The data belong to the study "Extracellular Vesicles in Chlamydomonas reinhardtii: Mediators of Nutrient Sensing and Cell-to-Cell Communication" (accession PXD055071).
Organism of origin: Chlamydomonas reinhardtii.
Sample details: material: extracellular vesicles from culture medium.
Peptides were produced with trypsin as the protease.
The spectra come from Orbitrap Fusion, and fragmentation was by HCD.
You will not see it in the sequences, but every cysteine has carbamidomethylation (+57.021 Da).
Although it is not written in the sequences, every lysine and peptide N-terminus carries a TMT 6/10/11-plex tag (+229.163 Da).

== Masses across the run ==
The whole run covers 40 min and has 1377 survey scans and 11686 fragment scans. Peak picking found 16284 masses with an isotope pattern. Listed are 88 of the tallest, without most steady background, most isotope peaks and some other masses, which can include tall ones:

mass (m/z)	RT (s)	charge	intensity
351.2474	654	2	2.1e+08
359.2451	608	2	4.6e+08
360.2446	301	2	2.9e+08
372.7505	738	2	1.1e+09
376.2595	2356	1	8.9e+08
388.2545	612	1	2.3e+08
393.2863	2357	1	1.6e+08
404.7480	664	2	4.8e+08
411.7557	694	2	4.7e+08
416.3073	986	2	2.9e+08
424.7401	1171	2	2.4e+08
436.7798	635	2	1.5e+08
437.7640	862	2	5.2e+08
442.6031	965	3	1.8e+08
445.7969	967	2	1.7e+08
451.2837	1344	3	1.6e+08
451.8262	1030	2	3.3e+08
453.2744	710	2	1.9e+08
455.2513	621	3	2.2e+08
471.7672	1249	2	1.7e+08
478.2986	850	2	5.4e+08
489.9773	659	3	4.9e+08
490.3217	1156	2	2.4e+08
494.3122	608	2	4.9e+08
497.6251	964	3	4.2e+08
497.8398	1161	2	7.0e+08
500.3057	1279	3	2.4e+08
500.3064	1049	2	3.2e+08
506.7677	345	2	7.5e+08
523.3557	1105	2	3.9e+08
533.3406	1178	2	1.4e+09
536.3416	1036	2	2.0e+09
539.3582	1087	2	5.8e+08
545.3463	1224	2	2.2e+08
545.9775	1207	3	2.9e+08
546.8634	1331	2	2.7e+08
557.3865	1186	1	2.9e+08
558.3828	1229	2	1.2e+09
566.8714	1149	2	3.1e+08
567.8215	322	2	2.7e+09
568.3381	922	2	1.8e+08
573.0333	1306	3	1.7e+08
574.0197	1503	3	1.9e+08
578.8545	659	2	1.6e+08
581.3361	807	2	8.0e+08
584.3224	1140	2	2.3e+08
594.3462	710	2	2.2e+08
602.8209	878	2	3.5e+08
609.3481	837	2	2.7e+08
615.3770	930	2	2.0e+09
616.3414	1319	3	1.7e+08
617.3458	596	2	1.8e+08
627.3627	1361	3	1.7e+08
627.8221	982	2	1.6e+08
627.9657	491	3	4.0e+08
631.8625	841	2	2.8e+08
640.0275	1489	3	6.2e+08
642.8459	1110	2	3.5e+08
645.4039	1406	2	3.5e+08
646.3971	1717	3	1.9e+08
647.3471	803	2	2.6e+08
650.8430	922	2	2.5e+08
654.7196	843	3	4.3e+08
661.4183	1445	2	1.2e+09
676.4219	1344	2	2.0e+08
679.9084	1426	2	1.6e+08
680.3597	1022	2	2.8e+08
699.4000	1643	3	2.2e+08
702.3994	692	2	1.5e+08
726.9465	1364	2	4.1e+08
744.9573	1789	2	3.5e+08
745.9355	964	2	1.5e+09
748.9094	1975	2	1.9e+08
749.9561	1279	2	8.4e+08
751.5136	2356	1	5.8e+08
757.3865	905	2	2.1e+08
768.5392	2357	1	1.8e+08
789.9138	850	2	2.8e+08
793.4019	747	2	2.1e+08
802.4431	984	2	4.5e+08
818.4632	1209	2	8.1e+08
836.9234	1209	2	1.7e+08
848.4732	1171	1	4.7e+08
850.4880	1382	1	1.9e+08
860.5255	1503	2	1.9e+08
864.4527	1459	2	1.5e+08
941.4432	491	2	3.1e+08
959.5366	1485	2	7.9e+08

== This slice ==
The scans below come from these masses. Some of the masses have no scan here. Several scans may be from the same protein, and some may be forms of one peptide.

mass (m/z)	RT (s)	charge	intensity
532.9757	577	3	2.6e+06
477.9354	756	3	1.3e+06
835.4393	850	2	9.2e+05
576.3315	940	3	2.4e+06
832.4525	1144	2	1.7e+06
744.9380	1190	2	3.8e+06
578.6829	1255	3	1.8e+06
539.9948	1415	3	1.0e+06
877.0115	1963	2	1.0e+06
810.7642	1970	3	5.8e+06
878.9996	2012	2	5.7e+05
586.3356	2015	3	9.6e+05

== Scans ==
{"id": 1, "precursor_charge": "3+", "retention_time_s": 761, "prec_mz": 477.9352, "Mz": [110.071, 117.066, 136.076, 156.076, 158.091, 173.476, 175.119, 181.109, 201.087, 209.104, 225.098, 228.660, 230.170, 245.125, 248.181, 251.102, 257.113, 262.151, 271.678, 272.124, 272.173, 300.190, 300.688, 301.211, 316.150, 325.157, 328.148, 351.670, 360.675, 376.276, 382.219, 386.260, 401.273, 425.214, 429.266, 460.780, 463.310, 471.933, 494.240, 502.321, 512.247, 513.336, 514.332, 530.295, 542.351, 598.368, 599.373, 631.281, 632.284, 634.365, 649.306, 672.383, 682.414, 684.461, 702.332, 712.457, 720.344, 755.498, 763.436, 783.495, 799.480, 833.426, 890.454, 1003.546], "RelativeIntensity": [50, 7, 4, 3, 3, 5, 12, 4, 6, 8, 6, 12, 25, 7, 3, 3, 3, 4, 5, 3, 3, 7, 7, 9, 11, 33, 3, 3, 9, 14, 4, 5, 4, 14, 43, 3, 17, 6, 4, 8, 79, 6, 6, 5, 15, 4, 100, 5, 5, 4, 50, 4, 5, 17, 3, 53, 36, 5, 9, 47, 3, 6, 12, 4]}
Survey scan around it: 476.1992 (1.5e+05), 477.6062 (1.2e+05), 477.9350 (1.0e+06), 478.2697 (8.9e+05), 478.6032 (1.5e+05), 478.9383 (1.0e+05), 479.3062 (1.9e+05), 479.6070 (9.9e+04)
Matches:
1. AQLGLAHSYSR: 99%
Protein: Nucleolar protein 56 (CHLRE_12g525200v5, A0A2K3D4E7)
Interpreted peaks: 110.07: H immonium, 136.08: Y immonium, 158.09: y(1)-NH3, 175.12: y(1), 181.11: int AH-CO, 209.10: int AH, 225.10: int HS, 230.17: tag ion, 245.13: y(2)-NH3, 251.10: int SY, 262.15: y(2), 301.21: b(1), 316.15: y(5)-H2O²⁺, 325.16: y(5)²⁺, 351.67: y(6)-H2O²⁺, 360.68: y(6)²⁺, 401.27: a(2), 425.21: y(3), 429.27: b(2), 460.78: b(7)²⁺, 471.93: precursor-H2O³⁺, 494.24: y(4)-H2O, 512.25: y(4), 542.35: b(3), 599.37: b(4), 632.28: y(5)-NH3, 649.31: y(5), 684.46: a(5), 702.33: y(6)-H2O, 712.46: b(5), 720.34: y(6), 755.50: a(6), 783.50: b(6), 833.43: y(7), 890.45: y(8)

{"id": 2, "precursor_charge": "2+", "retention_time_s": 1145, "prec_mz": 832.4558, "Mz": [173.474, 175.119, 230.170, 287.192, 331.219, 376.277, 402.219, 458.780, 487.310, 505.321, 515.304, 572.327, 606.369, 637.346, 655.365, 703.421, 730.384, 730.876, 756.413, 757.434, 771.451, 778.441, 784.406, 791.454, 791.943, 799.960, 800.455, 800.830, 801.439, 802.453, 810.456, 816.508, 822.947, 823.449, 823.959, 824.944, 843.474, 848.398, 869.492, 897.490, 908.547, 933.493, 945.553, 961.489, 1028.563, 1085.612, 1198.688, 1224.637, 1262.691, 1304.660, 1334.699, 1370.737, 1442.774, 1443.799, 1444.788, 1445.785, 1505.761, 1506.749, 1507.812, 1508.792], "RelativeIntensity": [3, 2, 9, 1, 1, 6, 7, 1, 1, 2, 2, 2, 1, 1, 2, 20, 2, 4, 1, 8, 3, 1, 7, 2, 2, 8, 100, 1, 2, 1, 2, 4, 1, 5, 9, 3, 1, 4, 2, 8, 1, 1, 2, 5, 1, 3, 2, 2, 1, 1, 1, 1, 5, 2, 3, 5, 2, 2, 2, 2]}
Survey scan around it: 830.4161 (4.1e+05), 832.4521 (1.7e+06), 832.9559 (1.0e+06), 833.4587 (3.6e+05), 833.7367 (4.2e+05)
Matches:
1. GDLGM[Oxidation]EIPTEK: 99%
Protein: Pyruvate kinase (CHLRE_12g533550v5, A8IVR6)
Interpreted peaks: 230.17: tag ion, 287.19: b(1), 376.28: y(1), 402.22: b(2), 487.31: a(3), 505.32: y(2), 515.30: b(3), 572.33: b(4), 606.37: y(3), 655.37: b(5)-CH4SO, 703.42: y(4), 784.41: b(6)-CH4SO, 800.46: precursor-CH4SO²⁺, 816.51: y(5), 823.45: precursor-H2O²⁺, 848.40: b(6), 897.49: b(7)-CH4SO, 933.49: a(7), 945.55: y(6), 961.49: b(7), 1085.61: y(8)-CH4SO, 1198.69: y(9)-CH4SO, 1224.64: b(10)-CH4SO, 1262.69: y(9)

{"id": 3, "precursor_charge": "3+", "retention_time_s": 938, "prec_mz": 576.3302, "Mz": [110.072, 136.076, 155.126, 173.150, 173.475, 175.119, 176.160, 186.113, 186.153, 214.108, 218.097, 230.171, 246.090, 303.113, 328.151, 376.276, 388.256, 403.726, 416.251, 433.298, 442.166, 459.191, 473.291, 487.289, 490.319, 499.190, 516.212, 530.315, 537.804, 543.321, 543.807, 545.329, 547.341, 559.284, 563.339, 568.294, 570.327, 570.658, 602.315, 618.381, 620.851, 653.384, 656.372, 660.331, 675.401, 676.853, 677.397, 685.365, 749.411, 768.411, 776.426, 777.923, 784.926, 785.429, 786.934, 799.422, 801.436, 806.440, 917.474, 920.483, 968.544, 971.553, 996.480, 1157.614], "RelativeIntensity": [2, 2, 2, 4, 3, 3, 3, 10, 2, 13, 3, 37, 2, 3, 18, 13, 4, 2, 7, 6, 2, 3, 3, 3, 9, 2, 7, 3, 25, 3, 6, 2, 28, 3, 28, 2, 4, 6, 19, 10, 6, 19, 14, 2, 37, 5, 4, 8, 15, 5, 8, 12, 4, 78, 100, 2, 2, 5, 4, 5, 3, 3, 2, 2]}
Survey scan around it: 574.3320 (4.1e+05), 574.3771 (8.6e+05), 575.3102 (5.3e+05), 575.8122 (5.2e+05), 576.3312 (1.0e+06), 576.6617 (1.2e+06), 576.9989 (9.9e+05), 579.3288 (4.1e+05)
Matches:
1. WADKDYNK: 99%
Protein: Uncharacterized protein (CHLRE_12g504200v5, A8IJQ4)
Interpreted peaks: 136.08: Y immonium, 230.17: tag ion, 376.28: y(1), 388.26: a(1), 416.25: b(1), 473.29: y(2)-NH3, 487.29: b(2), 490.32: y(2), 537.80: b(5)²⁺, 563.34: y(5)²⁺, 570.33: precursor-H2O³⁺, 570.66: precursor-NH3³⁺, 602.32: b(3), 620.85: y(6)²⁺, 653.38: y(3), 656.37: y(7)²⁺, 768.41: y(4)

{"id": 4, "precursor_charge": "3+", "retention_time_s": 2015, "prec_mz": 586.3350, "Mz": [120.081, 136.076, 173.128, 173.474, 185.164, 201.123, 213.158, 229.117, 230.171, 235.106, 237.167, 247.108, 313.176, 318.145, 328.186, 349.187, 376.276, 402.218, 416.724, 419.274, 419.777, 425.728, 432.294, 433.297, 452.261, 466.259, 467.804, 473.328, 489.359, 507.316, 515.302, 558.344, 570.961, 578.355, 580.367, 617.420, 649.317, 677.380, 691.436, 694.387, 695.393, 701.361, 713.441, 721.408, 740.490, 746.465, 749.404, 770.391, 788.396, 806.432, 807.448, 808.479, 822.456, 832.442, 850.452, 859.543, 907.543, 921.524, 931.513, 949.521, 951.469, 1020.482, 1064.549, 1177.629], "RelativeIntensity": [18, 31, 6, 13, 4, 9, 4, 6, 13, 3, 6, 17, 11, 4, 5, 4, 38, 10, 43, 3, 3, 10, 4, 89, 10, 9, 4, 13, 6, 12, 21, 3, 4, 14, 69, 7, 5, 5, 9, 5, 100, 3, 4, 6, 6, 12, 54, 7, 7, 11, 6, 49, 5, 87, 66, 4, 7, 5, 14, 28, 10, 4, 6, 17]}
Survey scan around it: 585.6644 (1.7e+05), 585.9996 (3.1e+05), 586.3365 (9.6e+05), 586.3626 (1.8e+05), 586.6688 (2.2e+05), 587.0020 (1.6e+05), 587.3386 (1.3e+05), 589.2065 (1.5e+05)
Matches:
1. GDIAYTVLDFGK: 99%
Protein: a variant or close relative of Phosphoglycerate dehydrogenase (CHLRE_07g344550v5, A0A2K3DKU5)
Interpreted peaks: 120.08: F immonium, 136.08: Y immonium, 173.13: int TV-CO, 185.16: int VL-CO, 201.12: int TV, 213.16: int VL, 229.12: int DI, 230.17: tag ion, 235.11: int AY, 328.19: int VLD, 376.28: y(1), 402.22: b(2), 433.30: y(2), 515.30: b(3), 580.37: y(3), 677.38: y(4)-H2O, 695.39: y(4), 721.41: a(5), 749.40: b(5), 808.48: y(5), 822.46: a(6), 832.44: b(6)-H2O, 850.45: b(6), 907.54: y(6), 921.52: a(7), 931.51: b(7)-H2O, 949.52: b(7), 1177.63: b(9)

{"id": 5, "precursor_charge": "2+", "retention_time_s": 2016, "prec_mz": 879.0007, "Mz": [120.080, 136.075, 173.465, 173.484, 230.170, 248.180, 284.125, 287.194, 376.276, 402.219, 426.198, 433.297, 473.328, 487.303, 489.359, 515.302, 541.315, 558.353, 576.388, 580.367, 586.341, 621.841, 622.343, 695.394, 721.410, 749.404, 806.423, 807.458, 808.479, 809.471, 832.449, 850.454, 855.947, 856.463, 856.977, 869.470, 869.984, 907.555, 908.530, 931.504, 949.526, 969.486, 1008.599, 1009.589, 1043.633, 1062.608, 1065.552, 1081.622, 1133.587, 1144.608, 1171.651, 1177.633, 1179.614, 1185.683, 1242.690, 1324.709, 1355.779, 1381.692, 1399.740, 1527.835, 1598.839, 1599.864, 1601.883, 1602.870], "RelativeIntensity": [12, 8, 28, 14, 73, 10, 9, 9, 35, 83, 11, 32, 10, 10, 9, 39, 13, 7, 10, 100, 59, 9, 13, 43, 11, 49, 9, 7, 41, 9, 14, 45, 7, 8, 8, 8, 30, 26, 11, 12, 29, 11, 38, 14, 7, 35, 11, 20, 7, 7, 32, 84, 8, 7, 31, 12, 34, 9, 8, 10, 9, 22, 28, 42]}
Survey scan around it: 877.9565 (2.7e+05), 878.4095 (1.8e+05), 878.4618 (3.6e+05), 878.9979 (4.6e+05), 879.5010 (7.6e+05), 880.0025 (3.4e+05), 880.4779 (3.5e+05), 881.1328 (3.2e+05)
Same neutral mass as scan 4, at another charge and at about the same time. Recurring here: scan 4's b(7), b(9), y(1), y(2), y(3), y(4), y(5) and y(6).
Matches:
1. GDIAYTVLDFGK: 99%
Protein: a variant or close relative of Phosphoglycerate dehydrogenase (CHLRE_07g344550v5, A0A2K3DKU5)
Interpreted peaks: 120.08: F immonium, 136.08: Y immonium, 230.17: tag ion, 287.19: b(1), 376.28: y(1), 402.22: b(2), 433.30: y(2), 487.30: a(3), 515.30: b(3), 580.37: y(3), 586.34: b(4), 621.84: y(9)²⁺, 622.34: y(9)²⁺ M+1, 695.39: y(4), 721.41: a(5), 749.40: b(5), 808.48: y(5), 832.45: b(6)-H2O, 850.45: b(6), 869.98: precursor-H2O²⁺, 907.56: y(6), 931.50: b(7)-H2O, 949.53: b(7), 1008.60: y(7), 1062.61: b(8), 1171.65: y(8), 1177.63: b(9), 1242.69: y(9), 1324.71: b(10), 1355.78: y(10)

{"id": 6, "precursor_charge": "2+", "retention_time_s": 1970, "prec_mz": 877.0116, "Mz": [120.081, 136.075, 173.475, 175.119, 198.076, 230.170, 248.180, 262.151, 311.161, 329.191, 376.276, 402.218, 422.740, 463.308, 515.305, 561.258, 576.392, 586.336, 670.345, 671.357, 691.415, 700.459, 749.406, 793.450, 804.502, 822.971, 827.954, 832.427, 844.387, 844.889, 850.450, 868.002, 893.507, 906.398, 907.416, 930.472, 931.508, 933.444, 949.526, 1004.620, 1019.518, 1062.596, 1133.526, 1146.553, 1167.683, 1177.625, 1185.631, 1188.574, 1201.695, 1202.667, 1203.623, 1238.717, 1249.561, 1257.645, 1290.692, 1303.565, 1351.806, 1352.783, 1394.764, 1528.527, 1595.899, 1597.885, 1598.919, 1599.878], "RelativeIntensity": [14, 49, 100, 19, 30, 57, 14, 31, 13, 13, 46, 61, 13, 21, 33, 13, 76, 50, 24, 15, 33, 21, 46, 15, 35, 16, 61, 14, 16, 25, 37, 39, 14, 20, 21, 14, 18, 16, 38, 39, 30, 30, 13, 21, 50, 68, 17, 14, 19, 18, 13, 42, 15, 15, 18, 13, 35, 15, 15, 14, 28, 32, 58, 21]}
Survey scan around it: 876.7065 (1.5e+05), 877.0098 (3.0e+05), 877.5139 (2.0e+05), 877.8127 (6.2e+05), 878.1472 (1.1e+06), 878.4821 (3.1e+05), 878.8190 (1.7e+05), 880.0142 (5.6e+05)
Matches:
1. GDIAYTVLDLSK: 99%
Protein: Phosphoglycerate dehydrogenase (CHLRE_07g344550v5, A0A2K3DKU5)
Interpreted peaks: 136.08: Y immonium, 230.17: tag ion, 376.28: y(1), 402.22: b(2), 463.31: y(2), 515.31: b(3), 576.39: y(3), 586.34: b(4), 691.42: y(4), 749.41: b(5), 804.50: y(5), 850.45: b(6), 868.00: precursor-H2O²⁺, 931.51: b(7)-H2O, 949.53: b(7), 1004.62: y(7), 1062.60: b(8), 1167.68: y(8), 1177.63: b(9), 1238.72: y(9), 1351.81: y(10)

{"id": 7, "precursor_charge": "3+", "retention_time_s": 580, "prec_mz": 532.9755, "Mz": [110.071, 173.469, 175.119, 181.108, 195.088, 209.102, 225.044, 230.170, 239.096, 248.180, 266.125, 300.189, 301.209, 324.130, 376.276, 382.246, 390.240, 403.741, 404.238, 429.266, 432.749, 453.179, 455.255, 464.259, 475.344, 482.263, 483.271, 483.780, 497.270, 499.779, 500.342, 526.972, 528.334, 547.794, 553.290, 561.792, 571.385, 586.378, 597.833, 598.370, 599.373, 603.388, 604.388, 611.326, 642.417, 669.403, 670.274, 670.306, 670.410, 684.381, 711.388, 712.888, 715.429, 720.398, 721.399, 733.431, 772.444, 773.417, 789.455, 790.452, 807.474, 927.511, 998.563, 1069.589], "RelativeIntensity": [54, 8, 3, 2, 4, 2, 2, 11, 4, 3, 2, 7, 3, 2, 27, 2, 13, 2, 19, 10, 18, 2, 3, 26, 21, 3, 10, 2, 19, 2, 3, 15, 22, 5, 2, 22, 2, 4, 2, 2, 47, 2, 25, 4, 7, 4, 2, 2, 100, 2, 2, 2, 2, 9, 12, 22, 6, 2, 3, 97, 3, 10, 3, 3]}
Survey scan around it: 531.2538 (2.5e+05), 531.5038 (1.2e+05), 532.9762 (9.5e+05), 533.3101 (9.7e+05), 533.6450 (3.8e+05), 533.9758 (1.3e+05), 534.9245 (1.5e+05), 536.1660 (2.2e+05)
Matches:
1. AQVAAHGEEVK: 99%
Protein: asparagine--tRNA ligase (CHLRE_03g193800v5, A0A2K3DYJ4)
Interpreted peaks: 110.07: H immonium, 181.11: int AH-CO, 195.09: int HG, 209.10: int AH, 230.17: tag ion, 266.13: int AHG, 301.21: b(1), 324.13: int HGE, 376.28: y(1), 404.24: b(6)²⁺, 429.27: b(2), 432.75: b(7)²⁺, 455.26: y(6)-H2O²⁺, 464.26: y(6)²⁺, 475.34: y(2), 497.27: b(8)²⁺, 499.78: y(7)²⁺, 500.34: a(3), 526.97: precursor-H2O³⁺, 528.33: b(3), 561.79: b(9)²⁺, 586.38: y(3)-H2O, 599.37: b(4), 604.39: y(3), 611.33: b(10)²⁺, 642.42: a(5), 670.41: b(5), 733.43: y(4), 772.44: y(5)-H2O, 789.46: b(6)-H2O, 790.45: y(5), 807.47: b(6), 927.51: y(6), 1069.59: y(8)

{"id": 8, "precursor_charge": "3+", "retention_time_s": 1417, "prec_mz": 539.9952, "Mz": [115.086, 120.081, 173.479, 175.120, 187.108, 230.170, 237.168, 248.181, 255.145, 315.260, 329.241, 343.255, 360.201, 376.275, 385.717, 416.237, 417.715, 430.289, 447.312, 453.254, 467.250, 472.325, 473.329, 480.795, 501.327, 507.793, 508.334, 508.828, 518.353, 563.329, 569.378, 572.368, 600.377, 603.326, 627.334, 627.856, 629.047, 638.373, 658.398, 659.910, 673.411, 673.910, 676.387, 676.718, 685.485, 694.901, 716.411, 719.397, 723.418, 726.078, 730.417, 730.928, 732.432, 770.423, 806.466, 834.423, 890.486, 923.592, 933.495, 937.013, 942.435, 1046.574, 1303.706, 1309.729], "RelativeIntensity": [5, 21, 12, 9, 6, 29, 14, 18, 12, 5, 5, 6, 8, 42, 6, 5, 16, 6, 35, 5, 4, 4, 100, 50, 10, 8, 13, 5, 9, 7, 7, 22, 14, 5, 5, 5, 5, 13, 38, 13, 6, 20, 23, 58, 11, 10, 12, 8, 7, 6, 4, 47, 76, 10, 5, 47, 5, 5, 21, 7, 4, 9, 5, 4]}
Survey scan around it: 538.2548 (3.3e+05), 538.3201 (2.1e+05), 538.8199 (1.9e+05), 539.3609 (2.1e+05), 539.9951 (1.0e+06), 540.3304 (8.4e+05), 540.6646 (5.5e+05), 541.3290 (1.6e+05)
Matches:
1. TVAAM[Oxidation]DVLVPK: 98%
Protein: asparagine--tRNA ligase (CHLRE_03g193800v5, A0A2K3DYJ4)
Interpreted peaks: 230.17: tag ion, 237.17: y(2)²⁺, 376.28: y(1), 430.29: b(2), 473.33: y(2), 501.33: b(3), 572.37: b(4), 685.49: y(4), 719.40: b(5), 770.42: b(6)-CH4SO, 834.42: b(6), 933.50: b(7), 1046.57: b(8)

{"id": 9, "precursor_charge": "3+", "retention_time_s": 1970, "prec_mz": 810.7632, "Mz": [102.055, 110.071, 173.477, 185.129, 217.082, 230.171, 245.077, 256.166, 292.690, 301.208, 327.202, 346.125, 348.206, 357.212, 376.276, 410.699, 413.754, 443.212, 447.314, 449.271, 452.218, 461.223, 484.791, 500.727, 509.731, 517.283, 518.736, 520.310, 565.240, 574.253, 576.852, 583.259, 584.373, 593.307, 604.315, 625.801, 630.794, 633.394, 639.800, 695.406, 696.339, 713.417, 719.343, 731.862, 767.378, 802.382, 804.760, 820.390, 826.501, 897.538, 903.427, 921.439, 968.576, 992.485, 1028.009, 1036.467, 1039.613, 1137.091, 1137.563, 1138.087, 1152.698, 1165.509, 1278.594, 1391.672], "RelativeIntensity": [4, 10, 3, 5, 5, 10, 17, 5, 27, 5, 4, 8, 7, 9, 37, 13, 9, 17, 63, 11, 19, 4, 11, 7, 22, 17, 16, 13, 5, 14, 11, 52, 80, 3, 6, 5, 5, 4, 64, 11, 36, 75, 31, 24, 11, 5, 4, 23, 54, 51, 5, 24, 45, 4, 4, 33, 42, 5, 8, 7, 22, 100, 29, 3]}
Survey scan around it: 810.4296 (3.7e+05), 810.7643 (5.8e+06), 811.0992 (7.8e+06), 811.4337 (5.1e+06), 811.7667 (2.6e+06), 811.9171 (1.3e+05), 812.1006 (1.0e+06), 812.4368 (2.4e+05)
Matches:
1. ATDSDTTDEILAAAIEHAK: 99%
Protein: Pyruvate kinase (CHLRE_12g533550v5, A8IVR6)
Interpreted peaks: 102.06: E immonium, 110.07: H immonium, 185.13: int LA, 217.08: int TD, 230.17: tag ion, 245.08: int DE, 256.17: int LAA, 292.69: y(3)²⁺, 301.21: b(1), 327.20: int LAAA, 346.13: int TDE, 348.21: y(4)-H2O²⁺, 357.21: y(4)²⁺, 376.28: y(1), 413.75: y(5)²⁺, 447.31: y(2), 449.27: y(6)²⁺, 484.79: y(7)²⁺, 517.28: b(3), 520.31: y(8)²⁺, 576.85: y(9)²⁺, 584.37: y(3), 604.32: b(4), 633.39: y(10)²⁺, 695.41: y(4)-H2O, 713.42: y(4), 719.34: b(5), 802.38: b(6)-H2O, 804.76: precursor-H2O³⁺, 820.39: b(6), 826.50: y(5), 897.54: y(6), 903.43: b(7)-H2O, 921.44: b(7), 968.58: y(7), 992.49: b(17)²⁺, 1028.01: b(18)²⁺, 1036.47: b(8), 1039.61: y(8), 1152.70: y(9), 1165.51: b(9), 1278.59: b(10), 1391.67: b(11)

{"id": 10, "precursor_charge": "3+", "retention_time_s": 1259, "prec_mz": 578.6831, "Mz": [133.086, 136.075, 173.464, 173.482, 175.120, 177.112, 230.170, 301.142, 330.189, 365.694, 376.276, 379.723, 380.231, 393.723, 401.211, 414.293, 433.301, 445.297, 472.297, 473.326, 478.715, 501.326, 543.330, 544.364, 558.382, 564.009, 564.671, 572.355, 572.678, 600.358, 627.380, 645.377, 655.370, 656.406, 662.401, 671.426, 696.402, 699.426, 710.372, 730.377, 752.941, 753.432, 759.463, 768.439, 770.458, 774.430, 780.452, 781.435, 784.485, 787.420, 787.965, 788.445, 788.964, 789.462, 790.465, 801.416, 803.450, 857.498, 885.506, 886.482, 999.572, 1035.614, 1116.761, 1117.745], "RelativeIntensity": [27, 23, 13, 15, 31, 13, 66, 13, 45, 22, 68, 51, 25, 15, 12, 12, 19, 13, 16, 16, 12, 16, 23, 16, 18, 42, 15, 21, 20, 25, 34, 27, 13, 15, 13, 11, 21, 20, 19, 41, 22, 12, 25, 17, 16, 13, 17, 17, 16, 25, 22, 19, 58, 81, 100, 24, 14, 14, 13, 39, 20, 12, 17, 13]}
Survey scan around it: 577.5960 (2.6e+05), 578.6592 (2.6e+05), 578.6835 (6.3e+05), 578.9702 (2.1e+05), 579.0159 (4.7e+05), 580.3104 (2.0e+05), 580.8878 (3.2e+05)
Matches:
1. LEQVASTPFKR: 98%
Protein: asparagine--tRNA ligase (CHLRE_03g193800v5, A0A2K3DYJ4)
Interpreted peaks: 175.12: y(1), 230.17: tag ion, 472.30: b(2), 572.36: a(3), 572.68: precursor-H2O³⁺, 600.36: b(3), 671.43: a(4), 696.40: y(10)²⁺, 699.43: b(4), 753.43: b(5)-NH3, 759.46: y(4)-NH3, 770.46: b(5), 780.45: b(10)²⁺, 857.50: b(6), 1035.61: y(7)

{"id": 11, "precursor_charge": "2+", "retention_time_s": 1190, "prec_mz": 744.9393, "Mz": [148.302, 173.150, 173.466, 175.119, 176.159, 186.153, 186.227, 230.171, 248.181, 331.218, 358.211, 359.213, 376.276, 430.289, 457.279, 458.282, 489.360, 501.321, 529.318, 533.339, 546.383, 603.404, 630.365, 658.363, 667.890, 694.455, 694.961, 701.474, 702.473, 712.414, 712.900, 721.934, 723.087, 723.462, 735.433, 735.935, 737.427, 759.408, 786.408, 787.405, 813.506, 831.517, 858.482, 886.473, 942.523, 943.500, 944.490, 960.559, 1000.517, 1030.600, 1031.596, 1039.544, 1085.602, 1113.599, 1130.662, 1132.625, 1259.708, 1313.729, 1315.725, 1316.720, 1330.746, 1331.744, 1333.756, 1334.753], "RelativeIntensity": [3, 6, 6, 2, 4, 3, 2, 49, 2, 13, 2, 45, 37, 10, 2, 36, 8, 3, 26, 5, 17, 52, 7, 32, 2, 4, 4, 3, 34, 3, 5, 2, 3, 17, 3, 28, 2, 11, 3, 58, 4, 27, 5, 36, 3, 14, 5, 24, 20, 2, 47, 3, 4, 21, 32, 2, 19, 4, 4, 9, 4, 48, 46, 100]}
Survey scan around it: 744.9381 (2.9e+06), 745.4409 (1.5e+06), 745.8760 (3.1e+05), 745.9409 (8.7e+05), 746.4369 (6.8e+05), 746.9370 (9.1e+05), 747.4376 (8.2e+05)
Matches:
1. EVAEEVGGLK: 99%
Protein: asparagine--tRNA ligase (CHLRE_03g193800v5, A0A2K3DYJ4)
Interpreted peaks: 230.17: tag ion, 331.22: a(1), 359.21: b(1), 376.28: y(1), 430.29: a(2), 458.28: b(2), 489.36: y(2), 501.32: a(3), 529.32: b(3), 546.38: y(3), 603.40: y(4), 630.37: a(4), 658.36: b(4), 702.47: y(5), 735.94: precursor-H2O²⁺, 759.41: a(5), 787.41: b(5), 813.51: y(6)-H2O, 831.52: y(6), 858.48: a(6), 886.47: b(6), 943.50: b(7), 960.56: y(7), 1000.52: b(8), 1031.60: y(8), 1085.60: a(9), 1113.60: b(9), 1130.66: y(9)

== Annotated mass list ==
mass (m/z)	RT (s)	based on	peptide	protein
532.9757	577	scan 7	AQVAAHGEEVK	asparagine--tRNA ligase (A0A2K3DYJ4)
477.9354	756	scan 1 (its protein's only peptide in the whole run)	AQLGLAHSYSR	Nucleolar protein 56 (A0A2K3D4E7) (rests on one peptide)
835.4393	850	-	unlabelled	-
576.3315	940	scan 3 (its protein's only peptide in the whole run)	WADKDYNK	Uncharacterized protein (A8IJQ4) (rests on one peptide)
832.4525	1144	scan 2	GDLGM[Oxidation]EIPTEK	Pyruvate kinase (A8IVR6)
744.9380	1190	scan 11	EVAEEVGGLK	asparagine--tRNA ligase (A0A2K3DYJ4)
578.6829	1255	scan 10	LEQVASTPFKR	asparagine--tRNA ligase (A0A2K3DYJ4)
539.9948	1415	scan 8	TVAAM[Oxidation]DVLVPK	asparagine--tRNA ligase (A0A2K3DYJ4)
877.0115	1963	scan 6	GDIAYTVLDLSK	Phosphoglycerate dehydrogenase (A0A2K3DKU5)
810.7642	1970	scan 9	ATDSDTTDEILAAAIEHAK	Pyruvate kinase (A8IVR6)
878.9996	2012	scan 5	GDIAYTVLDFGK	a variant or close relative of Phosphoglycerate dehydrogenase (A0A2K3DKU5)
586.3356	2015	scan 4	GDIAYTVLDFGK	a variant or close relative of Phosphoglycerate dehydrogenase (A0A2K3DKU5)

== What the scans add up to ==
- Scans 2 and 9: 2 peptides of Pyruvate kinase (CHLRE_12g533550v5, A8IVR6). These scans cover residues 263-273 and 461-479 of its 508 residues.
- Scans 4, 5 and 6: 2 peptides of Phosphoglycerate dehydrogenase (CHLRE_07g344550v5, A0A2K3DKU5) or of its close relatives.
- Scans 7, 8, 10 and 11: 4 peptides of asparagine--tRNA ligase (CHLRE_03g193800v5, A0A2K3DYJ4). These scans cover residues 12-21, 161-171, 330-340 and 410-420 of its 500 residues.